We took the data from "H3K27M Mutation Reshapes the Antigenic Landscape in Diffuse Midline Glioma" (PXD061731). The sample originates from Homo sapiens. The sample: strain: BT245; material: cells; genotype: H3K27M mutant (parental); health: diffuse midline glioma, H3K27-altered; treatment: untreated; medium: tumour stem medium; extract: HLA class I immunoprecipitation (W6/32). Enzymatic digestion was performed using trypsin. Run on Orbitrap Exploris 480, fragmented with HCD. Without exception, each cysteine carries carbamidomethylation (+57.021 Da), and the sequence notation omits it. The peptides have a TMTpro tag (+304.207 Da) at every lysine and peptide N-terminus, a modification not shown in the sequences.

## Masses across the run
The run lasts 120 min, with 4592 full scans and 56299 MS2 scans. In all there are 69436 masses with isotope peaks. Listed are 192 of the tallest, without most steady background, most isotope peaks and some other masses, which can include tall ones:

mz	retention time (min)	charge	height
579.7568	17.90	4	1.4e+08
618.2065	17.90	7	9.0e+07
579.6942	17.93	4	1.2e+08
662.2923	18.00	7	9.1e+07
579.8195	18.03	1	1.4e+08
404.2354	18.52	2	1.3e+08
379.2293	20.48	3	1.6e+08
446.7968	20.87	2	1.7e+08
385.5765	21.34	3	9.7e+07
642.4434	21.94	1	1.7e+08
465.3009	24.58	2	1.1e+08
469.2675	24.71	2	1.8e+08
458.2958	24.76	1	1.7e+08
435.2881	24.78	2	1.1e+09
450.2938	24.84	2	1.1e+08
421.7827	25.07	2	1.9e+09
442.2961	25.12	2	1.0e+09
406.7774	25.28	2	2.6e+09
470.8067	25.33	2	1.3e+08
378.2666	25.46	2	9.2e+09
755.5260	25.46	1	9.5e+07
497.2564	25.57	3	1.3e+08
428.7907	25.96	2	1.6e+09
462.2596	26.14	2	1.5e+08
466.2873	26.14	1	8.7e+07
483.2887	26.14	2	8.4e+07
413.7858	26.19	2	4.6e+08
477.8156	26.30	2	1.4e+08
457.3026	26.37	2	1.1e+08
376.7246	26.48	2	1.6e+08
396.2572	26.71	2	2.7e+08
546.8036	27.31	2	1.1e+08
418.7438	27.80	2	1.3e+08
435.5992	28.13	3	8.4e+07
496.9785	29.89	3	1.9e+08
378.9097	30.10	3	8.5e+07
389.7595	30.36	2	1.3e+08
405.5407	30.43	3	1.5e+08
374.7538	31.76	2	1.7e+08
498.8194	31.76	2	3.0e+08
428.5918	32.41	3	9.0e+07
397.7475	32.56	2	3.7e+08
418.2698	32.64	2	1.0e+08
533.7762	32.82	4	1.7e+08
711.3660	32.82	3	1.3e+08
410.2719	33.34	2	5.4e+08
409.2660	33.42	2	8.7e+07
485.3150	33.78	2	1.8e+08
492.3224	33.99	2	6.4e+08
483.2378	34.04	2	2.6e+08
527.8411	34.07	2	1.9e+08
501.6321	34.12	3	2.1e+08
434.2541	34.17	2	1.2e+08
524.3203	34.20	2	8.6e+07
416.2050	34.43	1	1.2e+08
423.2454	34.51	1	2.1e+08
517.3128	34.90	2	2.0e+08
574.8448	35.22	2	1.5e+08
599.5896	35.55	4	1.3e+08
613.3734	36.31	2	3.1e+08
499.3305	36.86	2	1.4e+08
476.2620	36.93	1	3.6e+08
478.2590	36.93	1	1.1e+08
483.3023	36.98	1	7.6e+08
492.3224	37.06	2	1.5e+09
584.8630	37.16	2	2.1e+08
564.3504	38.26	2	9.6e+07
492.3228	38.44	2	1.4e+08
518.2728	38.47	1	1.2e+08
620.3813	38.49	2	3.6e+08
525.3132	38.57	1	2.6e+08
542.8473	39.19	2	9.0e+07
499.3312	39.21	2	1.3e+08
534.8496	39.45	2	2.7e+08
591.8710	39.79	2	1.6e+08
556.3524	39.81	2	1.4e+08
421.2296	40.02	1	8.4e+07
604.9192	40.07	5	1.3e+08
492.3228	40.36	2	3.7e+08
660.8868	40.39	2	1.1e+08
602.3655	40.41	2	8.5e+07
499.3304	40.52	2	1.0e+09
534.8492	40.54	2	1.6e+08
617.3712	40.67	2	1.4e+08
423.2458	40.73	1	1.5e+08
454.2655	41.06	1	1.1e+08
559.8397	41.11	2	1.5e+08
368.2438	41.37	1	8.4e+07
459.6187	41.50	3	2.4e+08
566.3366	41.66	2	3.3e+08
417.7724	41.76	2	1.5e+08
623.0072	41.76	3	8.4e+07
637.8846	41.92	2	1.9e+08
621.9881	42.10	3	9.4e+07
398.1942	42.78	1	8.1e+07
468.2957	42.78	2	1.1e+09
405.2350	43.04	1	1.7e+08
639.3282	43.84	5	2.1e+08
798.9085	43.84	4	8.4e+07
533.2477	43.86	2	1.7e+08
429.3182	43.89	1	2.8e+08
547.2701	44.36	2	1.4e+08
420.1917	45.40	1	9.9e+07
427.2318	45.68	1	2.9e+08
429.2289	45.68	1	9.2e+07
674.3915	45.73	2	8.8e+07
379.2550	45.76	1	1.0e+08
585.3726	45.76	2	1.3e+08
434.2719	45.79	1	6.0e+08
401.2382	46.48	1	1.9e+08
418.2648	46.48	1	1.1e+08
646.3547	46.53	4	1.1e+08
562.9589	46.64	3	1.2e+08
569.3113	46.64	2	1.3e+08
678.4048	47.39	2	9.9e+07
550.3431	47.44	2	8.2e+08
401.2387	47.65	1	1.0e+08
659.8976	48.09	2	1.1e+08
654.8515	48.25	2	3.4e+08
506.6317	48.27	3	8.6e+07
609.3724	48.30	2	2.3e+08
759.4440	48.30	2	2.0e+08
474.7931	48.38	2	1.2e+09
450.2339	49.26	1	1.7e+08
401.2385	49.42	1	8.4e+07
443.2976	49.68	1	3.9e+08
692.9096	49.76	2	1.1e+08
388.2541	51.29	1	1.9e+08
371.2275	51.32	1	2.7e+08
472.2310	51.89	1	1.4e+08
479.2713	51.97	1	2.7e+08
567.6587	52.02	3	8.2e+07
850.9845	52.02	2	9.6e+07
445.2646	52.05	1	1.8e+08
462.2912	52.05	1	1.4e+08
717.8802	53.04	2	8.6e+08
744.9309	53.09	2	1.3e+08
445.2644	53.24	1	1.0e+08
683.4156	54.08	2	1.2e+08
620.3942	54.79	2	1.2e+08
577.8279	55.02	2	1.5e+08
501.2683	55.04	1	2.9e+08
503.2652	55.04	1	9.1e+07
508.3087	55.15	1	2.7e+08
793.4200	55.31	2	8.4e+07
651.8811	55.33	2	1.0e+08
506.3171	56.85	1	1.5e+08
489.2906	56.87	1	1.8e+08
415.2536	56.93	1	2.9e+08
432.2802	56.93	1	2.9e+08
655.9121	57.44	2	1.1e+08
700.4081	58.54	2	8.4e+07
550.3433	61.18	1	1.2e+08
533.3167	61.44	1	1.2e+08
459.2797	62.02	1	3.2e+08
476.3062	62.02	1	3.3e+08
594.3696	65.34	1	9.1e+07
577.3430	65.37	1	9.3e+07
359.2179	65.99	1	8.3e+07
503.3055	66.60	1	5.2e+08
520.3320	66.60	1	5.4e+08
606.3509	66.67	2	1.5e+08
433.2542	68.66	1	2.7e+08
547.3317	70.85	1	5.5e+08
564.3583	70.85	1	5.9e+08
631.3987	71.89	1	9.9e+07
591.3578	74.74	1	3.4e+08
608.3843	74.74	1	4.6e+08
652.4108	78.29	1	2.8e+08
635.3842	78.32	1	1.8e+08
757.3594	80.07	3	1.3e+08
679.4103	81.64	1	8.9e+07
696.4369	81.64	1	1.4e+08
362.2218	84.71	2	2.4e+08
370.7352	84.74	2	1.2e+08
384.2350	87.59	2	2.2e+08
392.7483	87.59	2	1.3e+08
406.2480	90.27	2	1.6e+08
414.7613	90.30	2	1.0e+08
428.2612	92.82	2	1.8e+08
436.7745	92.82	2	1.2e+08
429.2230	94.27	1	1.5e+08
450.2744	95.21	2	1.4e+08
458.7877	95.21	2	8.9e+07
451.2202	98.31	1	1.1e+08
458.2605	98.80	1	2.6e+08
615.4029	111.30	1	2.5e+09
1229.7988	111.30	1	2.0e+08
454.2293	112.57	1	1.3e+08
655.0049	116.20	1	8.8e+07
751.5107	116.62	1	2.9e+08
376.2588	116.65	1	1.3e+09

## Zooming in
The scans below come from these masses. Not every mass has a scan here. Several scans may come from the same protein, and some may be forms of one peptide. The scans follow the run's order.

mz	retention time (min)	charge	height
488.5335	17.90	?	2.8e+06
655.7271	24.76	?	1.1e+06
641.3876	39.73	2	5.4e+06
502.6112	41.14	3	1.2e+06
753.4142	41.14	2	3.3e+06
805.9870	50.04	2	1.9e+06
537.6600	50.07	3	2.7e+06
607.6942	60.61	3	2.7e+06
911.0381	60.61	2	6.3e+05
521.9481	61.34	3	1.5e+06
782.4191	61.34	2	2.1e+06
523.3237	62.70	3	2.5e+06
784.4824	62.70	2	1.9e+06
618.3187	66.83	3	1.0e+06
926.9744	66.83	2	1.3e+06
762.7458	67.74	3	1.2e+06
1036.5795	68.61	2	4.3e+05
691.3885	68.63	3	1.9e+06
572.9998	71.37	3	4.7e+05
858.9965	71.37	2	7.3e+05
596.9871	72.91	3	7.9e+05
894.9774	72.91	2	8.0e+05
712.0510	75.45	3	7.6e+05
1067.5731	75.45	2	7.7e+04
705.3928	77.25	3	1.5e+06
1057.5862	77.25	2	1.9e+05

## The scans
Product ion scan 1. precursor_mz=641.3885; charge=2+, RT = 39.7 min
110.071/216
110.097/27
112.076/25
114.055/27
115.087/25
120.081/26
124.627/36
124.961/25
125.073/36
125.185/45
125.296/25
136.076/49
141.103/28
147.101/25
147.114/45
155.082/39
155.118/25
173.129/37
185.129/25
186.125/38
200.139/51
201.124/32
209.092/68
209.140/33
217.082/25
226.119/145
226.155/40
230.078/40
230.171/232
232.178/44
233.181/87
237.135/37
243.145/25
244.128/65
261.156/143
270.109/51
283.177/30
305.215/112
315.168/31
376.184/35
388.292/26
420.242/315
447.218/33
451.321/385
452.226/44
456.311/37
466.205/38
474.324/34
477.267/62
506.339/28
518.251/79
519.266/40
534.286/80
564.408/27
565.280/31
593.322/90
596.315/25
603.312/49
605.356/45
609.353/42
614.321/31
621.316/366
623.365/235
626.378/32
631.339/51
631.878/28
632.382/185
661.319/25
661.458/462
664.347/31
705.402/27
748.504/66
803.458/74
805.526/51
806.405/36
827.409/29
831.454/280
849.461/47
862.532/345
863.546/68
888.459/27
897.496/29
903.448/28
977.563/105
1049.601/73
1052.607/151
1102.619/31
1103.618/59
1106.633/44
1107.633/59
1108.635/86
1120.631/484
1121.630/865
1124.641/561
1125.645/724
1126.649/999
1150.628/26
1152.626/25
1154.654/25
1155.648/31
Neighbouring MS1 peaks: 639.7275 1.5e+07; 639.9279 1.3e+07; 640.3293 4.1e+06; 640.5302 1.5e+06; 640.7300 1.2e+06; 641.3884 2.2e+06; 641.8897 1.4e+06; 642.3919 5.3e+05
Putative peptide: DGGSPIK
Conf.: high, 99%
Fragment ions: 305.215 = cleaved tag | 420.242 = b1 | 451.321 = y1 | 477.267 = b2 | 534.286 = b3 | 564.408 = y2 | 593.322 = a4 | 603.312 = b4-H2O | 621.316 = b4 | 632.382 = precursor-H2O^2 | 661.458 = y3 | 803.458 = a6 | 831.454 = b6 | 862.532 = y6 | 863.546 = y6 iso1

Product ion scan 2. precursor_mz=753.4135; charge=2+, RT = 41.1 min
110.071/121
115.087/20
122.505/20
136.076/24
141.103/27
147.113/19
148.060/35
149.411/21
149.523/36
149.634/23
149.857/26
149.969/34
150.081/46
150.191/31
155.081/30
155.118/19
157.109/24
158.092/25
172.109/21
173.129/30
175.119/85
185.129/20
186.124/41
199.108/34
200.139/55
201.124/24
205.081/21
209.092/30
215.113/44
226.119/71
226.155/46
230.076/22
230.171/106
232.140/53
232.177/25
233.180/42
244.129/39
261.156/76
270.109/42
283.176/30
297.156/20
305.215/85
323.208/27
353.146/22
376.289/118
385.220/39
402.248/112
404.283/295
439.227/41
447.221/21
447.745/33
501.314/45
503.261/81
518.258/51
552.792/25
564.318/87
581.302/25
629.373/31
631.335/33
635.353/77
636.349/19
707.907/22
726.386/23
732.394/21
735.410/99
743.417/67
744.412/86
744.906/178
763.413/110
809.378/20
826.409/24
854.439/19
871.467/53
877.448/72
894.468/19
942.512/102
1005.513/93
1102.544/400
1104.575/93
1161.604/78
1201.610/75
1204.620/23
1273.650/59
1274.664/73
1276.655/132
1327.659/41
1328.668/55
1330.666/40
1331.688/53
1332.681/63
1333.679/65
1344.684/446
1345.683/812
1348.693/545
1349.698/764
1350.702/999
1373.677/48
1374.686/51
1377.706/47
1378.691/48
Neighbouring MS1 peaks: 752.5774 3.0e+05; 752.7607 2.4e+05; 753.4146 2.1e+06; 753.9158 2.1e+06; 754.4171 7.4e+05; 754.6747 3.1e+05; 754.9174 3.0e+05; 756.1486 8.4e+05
Putative peptide: VCAQNQVGIGR
Conf.: high, 99%
Fragment ions: 157.109 = y1-H2O | 158.092 = y1-NH3 | 175.119 = y1 | 215.113 = y2-NH3 | 232.140 = y2 | 305.215 = cleaved tag | 376.289 = a1 | 385.220 = y4-NH3 | 402.248 = y4 | 404.283 = b1 | 501.314 = y5 | 564.318 = b2 | 629.373 = y6 | 635.353 = b3 | 636.349 = b3 iso1 | 726.386 = y7-NH3 | 735.410 = a4 | 743.417 = y7 | 744.412 = precursor-H2O^2 | 744.906 = precursor-NH3^2 | 763.413 = b4 | 854.439 = y8-NH3 | 871.467 = y8 | 877.448 = b5 | 942.512 = y9 | 1005.513 = b6 | 1102.544 = y10 | 1104.575 = b7 | 1161.604 = b8 | 1331.688 = b10 | 1332.681 = b10 iso1 | 1333.679 = b10 iso2

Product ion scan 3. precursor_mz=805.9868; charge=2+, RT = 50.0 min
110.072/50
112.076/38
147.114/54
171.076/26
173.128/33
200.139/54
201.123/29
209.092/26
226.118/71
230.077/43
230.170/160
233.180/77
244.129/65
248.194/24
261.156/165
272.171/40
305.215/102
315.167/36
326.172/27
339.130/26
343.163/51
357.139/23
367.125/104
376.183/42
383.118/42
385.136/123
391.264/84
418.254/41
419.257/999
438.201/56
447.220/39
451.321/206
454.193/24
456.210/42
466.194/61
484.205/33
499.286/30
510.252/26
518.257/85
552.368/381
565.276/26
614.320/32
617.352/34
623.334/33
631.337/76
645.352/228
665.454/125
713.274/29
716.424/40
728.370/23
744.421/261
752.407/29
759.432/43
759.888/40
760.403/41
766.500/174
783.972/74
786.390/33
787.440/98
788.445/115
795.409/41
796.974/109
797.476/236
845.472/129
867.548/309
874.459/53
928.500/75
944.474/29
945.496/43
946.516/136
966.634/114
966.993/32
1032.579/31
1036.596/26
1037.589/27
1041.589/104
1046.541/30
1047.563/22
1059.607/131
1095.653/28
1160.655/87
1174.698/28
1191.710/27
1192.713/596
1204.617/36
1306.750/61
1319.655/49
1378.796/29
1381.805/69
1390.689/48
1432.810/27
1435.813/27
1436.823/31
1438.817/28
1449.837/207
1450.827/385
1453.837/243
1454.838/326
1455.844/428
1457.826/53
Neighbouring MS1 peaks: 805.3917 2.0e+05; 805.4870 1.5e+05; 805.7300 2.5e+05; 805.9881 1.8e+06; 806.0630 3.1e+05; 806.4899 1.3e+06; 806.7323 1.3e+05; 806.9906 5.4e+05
Putative peptide: NPEVTTITK
Conf.: high, 99%
Fragment ions: 173.128 = VT-CO internal | 201.123 = VT internal | 305.215 = cleaved tag | 326.172 = PEV internal | 391.264 = a1 | 419.257 = b1 | 451.321 = y1 | 499.286 = b2-NH3 | 552.368 = y2 | 617.352 = a3 | 645.352 = b3 | 665.454 = y3 | 716.424 = a4 | 744.421 = b4 | 766.500 = y4 | 796.974 = precursor-H2O^2 | 797.476 = precursor-NH3^2 | 845.472 = b5 | 867.548 = y5 | 928.500 = b6-H2O | 946.516 = b6 | 1041.589 = b7-H2O | 1059.607 = b7 | 1095.653 = y7 | 1160.655 = b8 | 1174.698 = y8-H2O | 1192.713 = y8

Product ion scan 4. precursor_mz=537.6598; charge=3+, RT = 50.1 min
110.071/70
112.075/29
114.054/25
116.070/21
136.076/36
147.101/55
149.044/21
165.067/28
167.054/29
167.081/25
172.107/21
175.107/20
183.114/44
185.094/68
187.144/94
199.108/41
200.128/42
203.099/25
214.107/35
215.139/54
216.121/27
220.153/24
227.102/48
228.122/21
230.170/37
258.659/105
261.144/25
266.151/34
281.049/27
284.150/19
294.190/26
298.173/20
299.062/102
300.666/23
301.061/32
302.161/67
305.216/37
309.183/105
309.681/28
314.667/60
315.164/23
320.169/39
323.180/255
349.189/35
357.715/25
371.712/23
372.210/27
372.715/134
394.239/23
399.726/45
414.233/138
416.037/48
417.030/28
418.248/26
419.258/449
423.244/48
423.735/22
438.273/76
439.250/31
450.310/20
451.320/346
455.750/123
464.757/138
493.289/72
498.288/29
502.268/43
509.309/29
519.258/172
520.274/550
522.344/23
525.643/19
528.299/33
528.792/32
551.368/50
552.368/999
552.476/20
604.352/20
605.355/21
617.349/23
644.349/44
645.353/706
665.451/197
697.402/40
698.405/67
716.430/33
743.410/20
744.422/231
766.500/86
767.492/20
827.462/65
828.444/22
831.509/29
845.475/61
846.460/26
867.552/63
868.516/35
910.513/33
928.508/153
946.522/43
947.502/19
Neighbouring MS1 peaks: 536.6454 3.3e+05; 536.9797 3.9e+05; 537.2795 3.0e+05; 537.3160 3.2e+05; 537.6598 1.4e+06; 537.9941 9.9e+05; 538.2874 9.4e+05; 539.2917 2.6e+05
Same neutral mass as scan 3, in a different charge state and at about the same time. The peaks in common include scan 3's b4, b5, b6, y1, y2, y3, y4 and y5.
Putative peptide: NPEVTTITK
Conf.: high, 99%
Fragment ions: 175.107 = TT-CO internal | 185.094 = TT-H2O internal | 187.144 = TI-CO internal | 199.108 = PE-CO internal | 203.099 = TT internal | 215.139 = TI internal | 227.102 = PE internal | 305.216 = cleaved tag | 419.258 = b1 | 451.320 = y1 | 552.368 = y2 | 645.353 = b3 | 665.451 = y3 | 716.430 = a4 | 744.422 = b4 | 766.500 = y4 | 767.492 = y4 iso1 | 827.462 = b5-H2O | 828.444 = b5-NH3 | 845.475 = b5 | 867.552 = y5 | 928.508 = b6-H2O | 946.522 = b6

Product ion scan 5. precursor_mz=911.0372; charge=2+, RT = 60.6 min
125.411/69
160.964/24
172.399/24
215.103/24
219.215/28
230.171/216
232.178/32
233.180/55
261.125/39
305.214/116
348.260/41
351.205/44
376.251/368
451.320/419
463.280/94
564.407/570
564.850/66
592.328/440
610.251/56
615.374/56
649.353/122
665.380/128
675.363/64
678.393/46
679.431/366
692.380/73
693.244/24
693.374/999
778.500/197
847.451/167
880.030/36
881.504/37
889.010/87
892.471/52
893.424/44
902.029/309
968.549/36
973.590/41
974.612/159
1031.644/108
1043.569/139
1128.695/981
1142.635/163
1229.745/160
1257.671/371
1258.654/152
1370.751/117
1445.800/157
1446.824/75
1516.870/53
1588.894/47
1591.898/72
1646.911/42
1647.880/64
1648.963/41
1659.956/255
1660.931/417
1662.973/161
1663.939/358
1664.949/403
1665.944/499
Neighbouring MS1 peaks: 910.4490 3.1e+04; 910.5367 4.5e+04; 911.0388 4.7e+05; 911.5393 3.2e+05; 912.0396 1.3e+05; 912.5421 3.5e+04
Putative peptide: ASQ(deam)TPGPVVDLK
Conf.: high, 99%
Fragment ions: 215.103 = VD internal | 305.214 = cleaved tag | 348.260 = a1 | 351.205 = PGPV internal | 376.251 = b1 | 451.320 = y1 | 463.280 = b2 | 564.407 = y2 | 564.850 = y8^2 | 592.328 = b3 | 615.374 = y9^2 | 665.380 = a4 | 675.363 = b4-H2O | 679.431 = y3 | 693.374 = b4 | 778.500 = y4 | 847.451 = b6 | 902.029 = precursor-H2O^2 | 974.612 = y6 | 1031.644 = y7 | 1043.569 = b8 | 1128.695 = y8 | 1142.635 = b9 | 1229.745 = y9 | 1257.671 = b10 | 1258.654 = b10 iso1 | 1370.751 = b11 | 1445.800 = y11 | 1446.824 = y11 iso1

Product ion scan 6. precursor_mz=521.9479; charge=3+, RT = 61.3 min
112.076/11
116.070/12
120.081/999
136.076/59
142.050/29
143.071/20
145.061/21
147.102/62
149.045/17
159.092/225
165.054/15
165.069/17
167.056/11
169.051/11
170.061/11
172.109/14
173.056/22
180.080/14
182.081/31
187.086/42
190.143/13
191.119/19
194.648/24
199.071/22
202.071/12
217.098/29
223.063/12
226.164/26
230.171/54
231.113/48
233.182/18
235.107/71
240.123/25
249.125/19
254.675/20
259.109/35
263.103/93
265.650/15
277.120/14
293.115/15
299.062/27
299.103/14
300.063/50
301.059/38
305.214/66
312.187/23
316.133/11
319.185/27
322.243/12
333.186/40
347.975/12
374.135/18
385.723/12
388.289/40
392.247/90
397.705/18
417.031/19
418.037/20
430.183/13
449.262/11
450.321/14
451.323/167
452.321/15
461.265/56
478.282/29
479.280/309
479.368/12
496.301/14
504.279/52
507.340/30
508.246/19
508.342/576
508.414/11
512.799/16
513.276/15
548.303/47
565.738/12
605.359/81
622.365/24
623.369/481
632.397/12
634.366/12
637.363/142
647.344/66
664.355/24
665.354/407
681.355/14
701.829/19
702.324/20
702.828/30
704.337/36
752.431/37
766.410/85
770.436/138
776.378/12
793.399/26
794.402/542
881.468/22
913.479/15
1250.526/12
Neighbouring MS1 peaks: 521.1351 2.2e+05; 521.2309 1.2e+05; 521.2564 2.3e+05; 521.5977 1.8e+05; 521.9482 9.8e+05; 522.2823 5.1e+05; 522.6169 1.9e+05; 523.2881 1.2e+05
Putative peptide: SSWEFDGK
Conf.: high, 99%
Fragment ions: 120.081 = F immonium | 145.061 = DG-CO internal | 159.092 = W immonium | 173.056 = DG internal | 226.164 = y1^2 | 235.107 = FD-CO internal | 249.125 = EF-CO internal | 254.675 = y2^2 | 259.109 = EF-H2O internal | 263.103 = FD internal | 277.120 = EF internal | 305.214 = cleaved tag | 312.187 = y3^2 | 316.133 = WE internal | 385.723 = y4^2 | 392.247 = b1 | 451.323 = y1 | 452.321 = y1 iso1 | 461.265 = b2-H2O | 479.280 = b2 | 508.342 = y2 | 605.359 = y3-H2O | 623.369 = y3 | 637.363 = a3 | 647.344 = b3-H2O | 665.354 = b3 | 752.431 = y4-H2O | 766.410 = a4 | 770.436 = y4 | 794.402 = b4 | 881.468 = y5-H2O

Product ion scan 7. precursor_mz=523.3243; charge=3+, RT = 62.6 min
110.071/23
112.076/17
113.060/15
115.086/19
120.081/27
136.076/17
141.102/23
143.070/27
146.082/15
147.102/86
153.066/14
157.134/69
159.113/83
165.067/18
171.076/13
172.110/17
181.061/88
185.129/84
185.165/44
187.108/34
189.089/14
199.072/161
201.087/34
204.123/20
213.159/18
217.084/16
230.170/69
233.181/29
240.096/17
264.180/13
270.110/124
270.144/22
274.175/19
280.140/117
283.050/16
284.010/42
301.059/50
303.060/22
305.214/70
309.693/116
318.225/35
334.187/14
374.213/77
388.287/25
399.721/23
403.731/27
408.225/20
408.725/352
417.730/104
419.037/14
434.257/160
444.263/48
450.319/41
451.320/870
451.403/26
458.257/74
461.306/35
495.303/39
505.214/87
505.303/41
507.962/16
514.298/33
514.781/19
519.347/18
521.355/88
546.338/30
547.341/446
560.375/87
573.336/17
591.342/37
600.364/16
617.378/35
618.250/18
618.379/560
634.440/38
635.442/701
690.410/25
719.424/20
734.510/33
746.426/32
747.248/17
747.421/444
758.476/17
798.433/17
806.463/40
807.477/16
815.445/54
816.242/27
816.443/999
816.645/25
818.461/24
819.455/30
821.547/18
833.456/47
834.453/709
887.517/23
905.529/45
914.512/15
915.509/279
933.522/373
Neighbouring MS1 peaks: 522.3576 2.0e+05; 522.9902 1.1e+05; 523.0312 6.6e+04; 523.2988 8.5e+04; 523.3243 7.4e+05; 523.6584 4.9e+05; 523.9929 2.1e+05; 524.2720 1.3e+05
Putative peptide: ELAESVIAK
Conf.: high, 99%
Fragment ions: 157.134 = LA-CO internal | 159.113 = SV-CO internal | 185.129 = LA internal | 185.165 = VI-CO internal | 187.108 = SV internal | 189.089 = ES-CO internal | 199.072 = ES-H2O internal | 201.087 = AE internal | 213.159 = VI internal | 217.084 = ES internal | 305.214 = cleaved tag | 318.225 = y3^2 | 434.257 = b1 | 451.320 = y1 | 519.347 = a2 | 547.341 = b2 | 600.364 = b3-H2O | 618.379 = b3 | 635.442 = y3 | 719.424 = a4 | 734.510 = y4 | 747.421 = b4 | 806.463 = a5 | 807.477 = a5 iso1 | 816.443 = b5-H2O | 821.547 = y5 | 834.453 = b5 | 905.529 = a6 | 915.509 = b6-H2O | 933.522 = b6

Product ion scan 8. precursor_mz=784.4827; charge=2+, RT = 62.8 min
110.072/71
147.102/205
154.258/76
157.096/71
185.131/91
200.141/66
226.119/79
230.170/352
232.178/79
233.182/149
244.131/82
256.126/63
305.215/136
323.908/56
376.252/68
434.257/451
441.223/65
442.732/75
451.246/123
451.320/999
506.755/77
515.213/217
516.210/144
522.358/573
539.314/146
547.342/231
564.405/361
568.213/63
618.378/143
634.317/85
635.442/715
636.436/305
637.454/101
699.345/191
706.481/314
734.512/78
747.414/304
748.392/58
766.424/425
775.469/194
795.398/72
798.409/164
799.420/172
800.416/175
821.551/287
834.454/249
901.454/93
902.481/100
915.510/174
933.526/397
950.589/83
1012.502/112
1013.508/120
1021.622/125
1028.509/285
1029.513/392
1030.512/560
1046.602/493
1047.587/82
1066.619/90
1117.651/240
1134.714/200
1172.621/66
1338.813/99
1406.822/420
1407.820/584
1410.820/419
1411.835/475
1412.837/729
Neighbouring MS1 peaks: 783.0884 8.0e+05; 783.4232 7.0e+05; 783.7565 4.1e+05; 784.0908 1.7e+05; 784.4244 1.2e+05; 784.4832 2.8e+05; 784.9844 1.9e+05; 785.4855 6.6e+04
The same neutral mass as scan 7, in a different charge state and at about the same time. The peaks in common include scan 7's b3, b4, b5, b6, y1, y3, y4 and y5.
Putative peptide: ELAESVIAK
Conf.: high, 99%
Fragment ions: 305.215 = cleaved tag | 434.257 = b1 | 451.320 = y1 | 522.358 = y2 | 547.342 = b2 | 618.378 = b3 | 635.442 = y3 | 636.436 = y3 iso1 | 734.512 = y4 | 747.414 = b4 | 775.469 = precursor-H2O^2 | 821.551 = y5 | 834.454 = b5 | 915.510 = b6-H2O | 933.526 = b6 | 950.589 = y6 | 1021.622 = y7 | 1046.602 = b7 | 1117.651 = b8 | 1134.714 = y8

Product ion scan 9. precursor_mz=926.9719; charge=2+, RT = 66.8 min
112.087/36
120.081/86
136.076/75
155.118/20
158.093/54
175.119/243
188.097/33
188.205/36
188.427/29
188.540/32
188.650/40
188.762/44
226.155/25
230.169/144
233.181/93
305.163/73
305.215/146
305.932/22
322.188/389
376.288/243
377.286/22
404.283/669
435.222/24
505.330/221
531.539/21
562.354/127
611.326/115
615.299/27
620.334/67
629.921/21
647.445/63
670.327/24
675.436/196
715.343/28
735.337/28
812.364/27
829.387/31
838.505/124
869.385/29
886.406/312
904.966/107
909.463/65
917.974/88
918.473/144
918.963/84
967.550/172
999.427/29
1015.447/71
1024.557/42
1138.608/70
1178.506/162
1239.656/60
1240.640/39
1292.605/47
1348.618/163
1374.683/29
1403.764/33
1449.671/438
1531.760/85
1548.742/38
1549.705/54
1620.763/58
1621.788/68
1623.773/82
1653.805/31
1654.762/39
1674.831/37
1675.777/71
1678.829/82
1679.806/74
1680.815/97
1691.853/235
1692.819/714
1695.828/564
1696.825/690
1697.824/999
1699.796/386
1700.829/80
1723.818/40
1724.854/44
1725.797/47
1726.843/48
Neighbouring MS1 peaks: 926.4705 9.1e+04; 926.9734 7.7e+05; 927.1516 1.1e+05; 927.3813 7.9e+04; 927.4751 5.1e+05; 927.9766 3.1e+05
Putative peptide: VTGLYEGNTYEFR
Conf.: high, 99%
Fragment ions: 112.087 = R-NH3 immonium | 120.081 = F immonium | 136.076 = Y immonium | 158.093 = y1-NH3 | 175.119 = y1 | 305.163 = y2-NH3 | 305.215 = cleaved tag | 322.188 = y2 | 376.288 = a1 | 377.286 = a1 iso1 | 404.283 = b1 | 435.222 = TGLY internal | 505.330 = b2 | 562.354 = b3 | 647.445 = a4 | 675.436 = b4 | 715.343 = y5 | 812.364 = y6-NH3 | 829.387 = y6 | 838.505 = b5 | 869.385 = y7-NH3 | 886.406 = y7 | 917.974 = precursor-H2O^2 | 918.473 = precursor-H2O^2 iso1 | 918.963 = precursor-H2O^2 iso2 | 967.550 = b6 | 1015.447 = y8 | 1024.557 = b7 | 1138.608 = b8 | 1178.506 = y9 | 1239.656 = b9 | 1240.640 = b9 iso1 | 1348.618 = y11 | 1449.671 = y12 | 1531.760 = b11 | 1678.829 = b12 | 1679.806 = b12 iso1 | 1680.815 = b12 iso2

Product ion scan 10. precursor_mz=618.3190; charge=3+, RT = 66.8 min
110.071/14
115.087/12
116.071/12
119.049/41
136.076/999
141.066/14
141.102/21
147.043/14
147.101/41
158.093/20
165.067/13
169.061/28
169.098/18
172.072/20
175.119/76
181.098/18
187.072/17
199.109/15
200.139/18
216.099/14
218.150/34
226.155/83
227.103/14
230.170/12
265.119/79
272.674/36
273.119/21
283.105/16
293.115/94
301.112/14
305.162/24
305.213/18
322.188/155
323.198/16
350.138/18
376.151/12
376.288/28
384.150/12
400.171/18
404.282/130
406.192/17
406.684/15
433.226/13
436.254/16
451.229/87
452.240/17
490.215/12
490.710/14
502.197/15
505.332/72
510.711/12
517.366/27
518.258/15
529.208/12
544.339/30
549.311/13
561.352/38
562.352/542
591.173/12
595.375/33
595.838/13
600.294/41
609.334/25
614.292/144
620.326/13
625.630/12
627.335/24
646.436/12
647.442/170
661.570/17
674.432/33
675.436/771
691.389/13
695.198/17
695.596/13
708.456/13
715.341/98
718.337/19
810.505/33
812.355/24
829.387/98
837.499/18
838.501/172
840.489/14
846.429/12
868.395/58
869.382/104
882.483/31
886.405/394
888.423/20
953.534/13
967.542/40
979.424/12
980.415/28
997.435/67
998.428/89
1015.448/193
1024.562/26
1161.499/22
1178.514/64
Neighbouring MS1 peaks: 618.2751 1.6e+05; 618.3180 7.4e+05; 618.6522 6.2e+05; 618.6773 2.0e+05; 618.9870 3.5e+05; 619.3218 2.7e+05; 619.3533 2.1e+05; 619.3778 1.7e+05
The same neutral mass as scan 9, in a different charge state and at about the same time. The peaks in common include that scan's b7, y1, y2, y5, y6, y7, y8 and y9.
Putative peptide: VTGLYEGNTYEFR
Conf.: high, 99%
Fragment ions: 136.076 = Y immonium | 158.093 = y1-NH3 | 169.061 = EG-H2O internal | 172.072 = GN internal | 175.119 = y1 | 187.072 = EG internal | 216.099 = NT internal | 265.119 = TY internal | 273.119 = GNT internal | 283.105 = EGN-H2O internal | 293.115 = YE internal | 301.112 = EGN internal | 305.162 = y2-NH3 | 305.213 = cleaved tag | 322.188 = y2 | 350.138 = YEG internal | 376.288 = a1 | 404.282 = b1 | 406.192 = y6-H2O^2 | 406.684 = y6-NH3^2 | 433.226 = y3-H2O | 451.229 = y3 | 452.240 = y3 iso1 | 505.332 = b2 | 544.339 = b3-H2O | 562.352 = b3 | 614.292 = y4 | 647.442 = a4 | 675.436 = b4 | 715.341 = y5 | 810.505 = a5 | 812.355 = y6-NH3 | 829.387 = y6 | 838.501 = b5 | 868.395 = y7-H2O | 869.382 = y7-NH3 | 886.405 = y7 | 967.542 = b6 | 997.435 = y8-H2O | 998.428 = y8-NH3 | 1015.448 = y8 | 1024.562 = b7 | 1178.514 = y9

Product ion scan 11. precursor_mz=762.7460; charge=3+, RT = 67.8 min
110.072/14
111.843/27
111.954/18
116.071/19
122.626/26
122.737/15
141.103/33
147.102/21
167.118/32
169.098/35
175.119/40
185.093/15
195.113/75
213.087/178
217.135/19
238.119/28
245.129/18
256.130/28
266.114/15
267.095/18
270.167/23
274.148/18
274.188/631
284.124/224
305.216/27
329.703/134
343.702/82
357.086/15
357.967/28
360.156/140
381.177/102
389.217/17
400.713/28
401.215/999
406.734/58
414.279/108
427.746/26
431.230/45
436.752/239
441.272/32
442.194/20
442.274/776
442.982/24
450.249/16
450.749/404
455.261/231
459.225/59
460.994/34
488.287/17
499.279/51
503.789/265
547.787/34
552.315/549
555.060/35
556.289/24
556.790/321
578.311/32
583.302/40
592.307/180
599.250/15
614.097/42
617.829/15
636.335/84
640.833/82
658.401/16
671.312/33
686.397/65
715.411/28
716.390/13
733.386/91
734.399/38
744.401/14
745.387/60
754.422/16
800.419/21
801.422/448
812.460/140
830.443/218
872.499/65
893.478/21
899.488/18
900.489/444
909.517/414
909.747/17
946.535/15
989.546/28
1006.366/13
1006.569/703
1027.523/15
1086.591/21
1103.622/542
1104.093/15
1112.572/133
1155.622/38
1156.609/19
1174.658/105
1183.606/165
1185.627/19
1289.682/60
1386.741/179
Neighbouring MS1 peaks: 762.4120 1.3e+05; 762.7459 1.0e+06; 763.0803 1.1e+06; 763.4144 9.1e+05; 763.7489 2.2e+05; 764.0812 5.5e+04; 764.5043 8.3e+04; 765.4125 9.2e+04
Putative peptide: HPFDVPDAPPPPNIVDVR
Conf.: high, 99%
Fragment ions: 110.072 = H immonium | 141.103 = AP-CO internal | 169.098 = AP internal | 175.119 = y1 | 185.093 = PD-CO internal | 195.113 = y3^2 | 213.087 = PD internal | 217.135 = PF-CO internal | 245.129 = PF internal | 270.167 = b2^2 | 274.188 = y2 | 284.124 = PDA internal | 305.216 = cleaved tag | 343.702 = b3^2 | 360.156 = PFD internal | 381.177 = PDAP internal | 389.217 = y3 | 401.215 = b4^2 | 406.734 = y7^2 | 414.279 = a1 | 442.274 = b1 | 450.749 = b5^2 | 455.261 = y8^2 | 459.225 = PFDV internal | 488.287 = y4 | 499.279 = b6^2 | 503.789 = y9^2 | 547.787 = b7-H2O^2 | 552.315 = y10^2 | 556.790 = b7^2 | 583.302 = b8-H2O^2 | 592.307 = b8^2 | 636.335 = y12-H2O^2 | 640.833 = b9^2 | 658.401 = a3 | 671.312 = PFDVPD internal | 686.397 = b3 | 715.411 = y6 | 734.399 = y14-H2O^2 | 801.422 = b4 | 812.460 = y7 | 872.499 = a5 | 900.489 = b5 | 909.517 = y8 | 989.546 = y9-NH3 | 1006.569 = y9 | 1086.591 = y10-NH3 | 1103.622 = y10 | 1112.572 = b7 | 1155.622 = a8 | 1156.609 = a8 iso1 | 1174.658 = y11 | 1183.606 = b8 | 1289.682 = y12 | 1386.741 = y13

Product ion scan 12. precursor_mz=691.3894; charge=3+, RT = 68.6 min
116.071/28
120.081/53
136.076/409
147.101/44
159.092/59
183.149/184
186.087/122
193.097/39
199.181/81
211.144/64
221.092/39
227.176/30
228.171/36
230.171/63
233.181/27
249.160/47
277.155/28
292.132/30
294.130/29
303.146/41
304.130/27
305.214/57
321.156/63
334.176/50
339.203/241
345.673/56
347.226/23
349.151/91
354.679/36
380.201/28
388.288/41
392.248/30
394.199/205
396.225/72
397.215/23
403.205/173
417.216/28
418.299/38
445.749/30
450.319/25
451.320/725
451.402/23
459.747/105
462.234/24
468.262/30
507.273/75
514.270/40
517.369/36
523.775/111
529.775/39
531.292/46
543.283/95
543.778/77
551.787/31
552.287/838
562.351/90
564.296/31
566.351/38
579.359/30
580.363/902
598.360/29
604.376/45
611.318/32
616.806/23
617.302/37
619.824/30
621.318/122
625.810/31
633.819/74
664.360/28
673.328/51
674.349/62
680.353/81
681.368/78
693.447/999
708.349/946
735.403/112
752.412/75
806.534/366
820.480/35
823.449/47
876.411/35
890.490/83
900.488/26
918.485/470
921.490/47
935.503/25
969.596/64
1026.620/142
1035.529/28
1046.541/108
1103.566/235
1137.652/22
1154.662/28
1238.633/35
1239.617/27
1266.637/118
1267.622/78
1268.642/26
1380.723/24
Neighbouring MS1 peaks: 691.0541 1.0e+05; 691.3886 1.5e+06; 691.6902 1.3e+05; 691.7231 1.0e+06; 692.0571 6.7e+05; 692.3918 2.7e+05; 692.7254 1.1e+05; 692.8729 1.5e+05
Putative peptide: SN(deam)GGSPIQGYIIEK
Conf.: high, 99%
Fragment ions: 136.076 = Y immonium | 183.149 = PI-CO internal | 186.087 = QG internal | 193.097 = GY-CO internal | 199.181 = II-CO internal | 211.144 = PI internal | 221.092 = GY internal | 227.176 = II internal | 249.160 = YI-CO internal | 277.155 = YI internal | 305.214 = cleaved tag | 334.176 = GYI internal | 339.203 = PIQ internal | 347.226 = y3^2 | 349.151 = QGY internal | 392.248 = b1 | 396.225 = PIQG internal | 451.320 = y1 | 462.234 = IQGY internal | 507.273 = b2 | 562.351 = y2-H2O | 564.296 = b3 | 580.363 = y2 | 621.318 = b4 | 680.353 = a5 | 693.447 = y3 | 708.349 = b5 | 806.534 = y4 | 890.490 = a7 | 918.485 = b7 | 969.596 = y5 | 1026.620 = y6 | 1046.541 = b8 | 1103.566 = b9 | 1137.652 = y7-NH3 | 1238.633 = a10 | 1239.617 = a10 iso1 | 1266.637 = b10 | 1267.622 = b10 iso1 | 1268.642 = b10 iso2

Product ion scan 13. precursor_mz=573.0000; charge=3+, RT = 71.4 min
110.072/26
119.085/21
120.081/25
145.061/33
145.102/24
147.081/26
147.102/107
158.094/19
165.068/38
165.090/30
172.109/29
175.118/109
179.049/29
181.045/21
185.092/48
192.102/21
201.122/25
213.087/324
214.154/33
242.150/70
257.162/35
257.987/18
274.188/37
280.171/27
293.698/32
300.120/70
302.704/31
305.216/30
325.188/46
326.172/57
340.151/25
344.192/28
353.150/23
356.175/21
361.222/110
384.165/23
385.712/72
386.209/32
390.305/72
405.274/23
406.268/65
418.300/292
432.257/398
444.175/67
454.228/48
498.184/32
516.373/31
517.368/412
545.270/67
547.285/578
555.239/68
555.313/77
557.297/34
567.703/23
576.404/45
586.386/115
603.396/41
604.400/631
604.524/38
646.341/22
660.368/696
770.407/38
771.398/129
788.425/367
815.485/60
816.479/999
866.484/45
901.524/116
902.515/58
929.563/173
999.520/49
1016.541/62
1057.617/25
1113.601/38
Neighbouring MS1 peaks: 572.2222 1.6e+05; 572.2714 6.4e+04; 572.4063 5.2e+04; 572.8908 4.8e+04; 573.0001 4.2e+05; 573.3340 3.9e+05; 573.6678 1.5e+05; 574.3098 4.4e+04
Putative peptide: LVSPDLQLDASVR
Conf.: high, 99%
Fragment ions: 158.094 = y1-NH3 | 172.109 = y3-H2O^2 | 175.118 = y1 | 185.092 = SP internal | 213.087 = PD internal | 214.154 = LQ-CO internal | 242.150 = LQ internal | 257.162 = y2-NH3 | 274.188 = y2 | 300.120 = SPD internal | 305.216 = cleaved tag | 326.172 = PDL internal | 344.192 = y3-NH3 | 361.222 = y3 | 385.712 = y7-H2O^2 | 386.209 = y7-NH3^2 | 390.305 = a1 | 418.300 = b1 | 432.257 = y4 | 454.228 = PDLQ internal | 517.368 = b2 | 547.285 = y5 | 557.297 = y10^2 | 576.404 = a3 | 586.386 = b3-H2O | 604.400 = b3 | 660.368 = y6 | 770.407 = y7-H2O | 771.398 = y7-NH3 | 788.425 = y7 | 816.479 = b5 | 901.524 = y8 | 902.515 = y8 iso1 | 929.563 = b6 | 999.520 = y9-NH3 | 1016.541 = y9 | 1057.617 = b7 | 1113.601 = y10

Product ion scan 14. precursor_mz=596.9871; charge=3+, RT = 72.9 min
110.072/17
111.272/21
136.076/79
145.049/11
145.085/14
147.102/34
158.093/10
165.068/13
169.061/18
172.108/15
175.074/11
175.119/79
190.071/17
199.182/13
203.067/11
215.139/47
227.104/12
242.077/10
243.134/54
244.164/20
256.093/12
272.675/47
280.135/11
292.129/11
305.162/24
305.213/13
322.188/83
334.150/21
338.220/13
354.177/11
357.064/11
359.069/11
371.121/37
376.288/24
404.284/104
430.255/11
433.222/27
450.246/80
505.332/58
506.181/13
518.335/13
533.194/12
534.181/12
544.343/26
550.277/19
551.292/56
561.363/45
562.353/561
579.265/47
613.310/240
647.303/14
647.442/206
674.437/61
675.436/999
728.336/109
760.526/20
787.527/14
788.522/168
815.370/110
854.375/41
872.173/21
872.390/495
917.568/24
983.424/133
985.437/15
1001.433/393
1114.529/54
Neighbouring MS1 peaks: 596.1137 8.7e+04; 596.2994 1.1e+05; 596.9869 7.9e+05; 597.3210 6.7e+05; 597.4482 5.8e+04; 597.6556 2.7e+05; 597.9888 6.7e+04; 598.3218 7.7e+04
Putative peptide: VTGLIEGSDYQFR
Conf.: high, 99%
Fragment ions: 136.076 = Y immonium | 158.093 = y1-NH3 | 175.074 = SD-CO internal | 175.119 = y1 | 203.067 = SD internal | 215.139 = IE-CO internal | 243.134 = IE internal | 292.129 = YQ internal | 305.162 = y2-NH3 | 305.213 = cleaved tag | 322.188 = y2 | 376.288 = a1 | 404.284 = b1 | 433.222 = y3-NH3 | 450.246 = y3 | 505.332 = b2 | 544.343 = b3-H2O | 562.353 = b3 | 613.310 = y4 | 647.442 = a4 | 675.436 = b4 | 728.336 = y5 | 760.526 = a5 | 788.522 = b5 | 815.370 = y6 | 854.375 = y7-H2O | 872.390 = y7 | 917.568 = b6 | 983.424 = y8-H2O | 1001.433 = y8

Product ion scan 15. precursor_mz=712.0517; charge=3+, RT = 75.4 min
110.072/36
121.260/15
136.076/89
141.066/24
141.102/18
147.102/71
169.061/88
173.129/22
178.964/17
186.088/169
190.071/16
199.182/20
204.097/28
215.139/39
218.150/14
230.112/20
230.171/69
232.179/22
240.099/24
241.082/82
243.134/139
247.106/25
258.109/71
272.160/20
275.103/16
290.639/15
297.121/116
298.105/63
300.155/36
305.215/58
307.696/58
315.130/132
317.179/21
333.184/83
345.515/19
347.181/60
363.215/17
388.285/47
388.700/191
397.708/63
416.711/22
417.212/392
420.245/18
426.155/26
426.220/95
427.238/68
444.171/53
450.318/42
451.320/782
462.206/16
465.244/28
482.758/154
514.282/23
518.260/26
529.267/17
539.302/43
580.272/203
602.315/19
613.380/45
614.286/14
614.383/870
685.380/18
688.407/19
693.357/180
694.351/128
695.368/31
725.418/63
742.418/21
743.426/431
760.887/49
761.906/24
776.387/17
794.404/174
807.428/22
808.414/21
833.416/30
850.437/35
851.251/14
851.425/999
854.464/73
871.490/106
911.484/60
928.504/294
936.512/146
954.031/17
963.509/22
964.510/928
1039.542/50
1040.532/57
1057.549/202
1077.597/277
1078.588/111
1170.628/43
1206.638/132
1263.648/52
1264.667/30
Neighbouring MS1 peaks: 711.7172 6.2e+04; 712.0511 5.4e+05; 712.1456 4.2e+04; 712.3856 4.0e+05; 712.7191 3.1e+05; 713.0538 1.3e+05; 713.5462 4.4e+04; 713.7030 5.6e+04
Putative peptide: CDITGLLEGQEYK
Conf.: high, 99%
Fragment ions: 136.076 = Y immonium | 186.088 = GQ internal | 215.139 = IT internal | 230.112 = QE-CO internal | 240.099 = QE-H2O internal | 243.134 = LE internal | 258.109 = QE internal | 272.160 = ITG internal | 297.121 = EGQ-H2O internal | 300.155 = LEG internal | 305.215 = cleaved tag | 307.696 = y2^2 | 315.130 = EGQ internal | 363.215 = y3-H2O^2 | 427.238 = y4-H2O^2 | 444.171 = EGQE internal | 451.320 = y1 | 465.244 = b1 | 580.272 = b2 | 614.383 = y2 | 693.357 = b3 | 694.351 = b3 iso1 | 725.418 = y3-H2O | 743.426 = y3 | 776.387 = b4-H2O | 794.404 = b4 | 833.416 = b5-H2O | 851.425 = b5 | 854.464 = y4-NH3 | 871.490 = y4 | 911.484 = y5-NH3 | 928.504 = y5 | 936.512 = a6 | 964.510 = b6 | 1039.542 = y6-H2O | 1040.532 = y6-NH3 | 1057.549 = y6 | 1077.597 = b7 | 1078.588 = b7 iso1 | 1170.628 = y7 | 1206.638 = b8 | 1263.648 = b9 | 1264.667 = b9 iso1

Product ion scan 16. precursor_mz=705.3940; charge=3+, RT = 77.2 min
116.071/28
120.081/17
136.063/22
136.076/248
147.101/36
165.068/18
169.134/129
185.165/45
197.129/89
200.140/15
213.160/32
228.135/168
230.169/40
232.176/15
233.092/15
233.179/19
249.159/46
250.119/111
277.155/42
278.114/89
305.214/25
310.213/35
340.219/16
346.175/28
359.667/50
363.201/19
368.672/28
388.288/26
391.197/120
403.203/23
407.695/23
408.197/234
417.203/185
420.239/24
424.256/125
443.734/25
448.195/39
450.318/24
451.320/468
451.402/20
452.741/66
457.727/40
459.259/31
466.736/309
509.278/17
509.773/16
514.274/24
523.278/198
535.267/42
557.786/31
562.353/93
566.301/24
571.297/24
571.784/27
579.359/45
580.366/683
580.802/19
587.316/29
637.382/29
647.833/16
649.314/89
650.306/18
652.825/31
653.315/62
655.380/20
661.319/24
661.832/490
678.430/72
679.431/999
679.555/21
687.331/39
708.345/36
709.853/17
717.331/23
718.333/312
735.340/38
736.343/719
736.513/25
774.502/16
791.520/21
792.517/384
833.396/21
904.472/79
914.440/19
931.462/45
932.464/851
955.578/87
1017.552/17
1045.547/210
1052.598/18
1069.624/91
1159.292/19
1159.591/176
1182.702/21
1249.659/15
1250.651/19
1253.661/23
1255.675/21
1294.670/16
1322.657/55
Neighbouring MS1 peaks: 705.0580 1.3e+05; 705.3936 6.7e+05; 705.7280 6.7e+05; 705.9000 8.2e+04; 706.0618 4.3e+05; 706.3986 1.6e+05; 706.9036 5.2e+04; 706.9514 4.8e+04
Putative peptide: DDGGSPVINYIVEK
Conf.: high, 99%
Fragment ions: 136.076 = Y immonium | 169.134 = PV-CO internal | 185.165 = VI-CO internal | 197.129 = PV internal | 200.140 = IN-CO internal | 213.160 = VI internal | 228.135 = IN internal | 249.159 = YI-CO internal | 250.119 = NY-CO internal | 277.155 = YI internal | 278.114 = NY internal | 305.214 = cleaved tag | 310.213 = PVI internal | 340.219 = y3^2 | 391.197 = INY internal | 420.239 = b1 | 424.256 = PVIN internal | 451.320 = y1 | 535.267 = b2 | 562.353 = y2-H2O | 580.366 = y2 | 587.316 = PVINY internal | 649.314 = b4 | 679.431 = y3 | 708.345 = a5 | 718.333 = b5-H2O | 736.343 = b5 | 774.502 = y4-H2O | 792.517 = y4 | 833.396 = b6 | 904.472 = a7 | 932.464 = b7 | 955.578 = y5 | 1017.552 = a8 | 1045.547 = b8 | 1052.598 = y6-NH3 | 1069.624 = y6 | 1159.591 = b9 | 1182.702 = y7 | 1294.670 = a10 | 1322.657 = b10

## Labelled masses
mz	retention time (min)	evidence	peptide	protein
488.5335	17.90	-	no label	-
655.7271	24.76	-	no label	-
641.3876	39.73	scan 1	DGGSPIK	TTN
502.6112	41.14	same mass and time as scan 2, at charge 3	VCAQNQVGIGR	TTN
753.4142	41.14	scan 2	VCAQNQVGIGR	TTN
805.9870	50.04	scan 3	NPEVTTITK	TTN
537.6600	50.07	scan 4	NPEVTTITK	TTN
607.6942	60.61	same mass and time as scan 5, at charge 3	ASQ(deam)TPGPVVDLK	TTN
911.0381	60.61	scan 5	ASQ(deam)TPGPVVDLK	TTN
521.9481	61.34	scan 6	SSWEFDGK	TTN
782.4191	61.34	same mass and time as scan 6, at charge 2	SSWEFDGK	TTN
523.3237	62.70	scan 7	ELAESVIAK	TTN
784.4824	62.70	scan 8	ELAESVIAK	TTN
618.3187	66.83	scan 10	VTGLYEGNTYEFR	TTN
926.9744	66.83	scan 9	VTGLYEGNTYEFR	TTN
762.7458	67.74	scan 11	HPFDVPDAPPPPNIVDVR	TTN
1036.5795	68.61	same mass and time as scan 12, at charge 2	SN(deam)GGSPIQGYIIEK	TTN
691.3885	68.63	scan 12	SN(deam)GGSPIQGYIIEK	TTN
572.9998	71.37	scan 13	LVSPDLQLDASVR	TTN
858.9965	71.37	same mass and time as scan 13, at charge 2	LVSPDLQLDASVR	TTN
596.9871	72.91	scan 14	VTGLIEGSDYQFR	TTN
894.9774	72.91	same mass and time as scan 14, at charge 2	VTGLIEGSDYQFR	TTN
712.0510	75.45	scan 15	CDITGLLEGQEYK	TTN
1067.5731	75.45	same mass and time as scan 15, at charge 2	CDITGLLEGQEYK	TTN
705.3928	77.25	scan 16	DDGGSPVINYIVEK	TTN
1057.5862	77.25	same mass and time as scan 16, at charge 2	DDGGSPVINYIVEK	TTN

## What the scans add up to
- Scans 1, 2, 3, 4, 5, 6, 7, 8, 9, 10, 11, 12, 13, 14, 15 and 16: 13 peptides of Titin (TTN, Q8WZ42). These scans cover residues 16181-16193, 16247-16260, 16658-16664, 16769-16776, 17309-17321, 17446-17458, 18557-18570, 18691-18703, 18819-18827, 19504-19514, 20807-20818, 21098-21115 and 22587-22595 of its 34350 residues.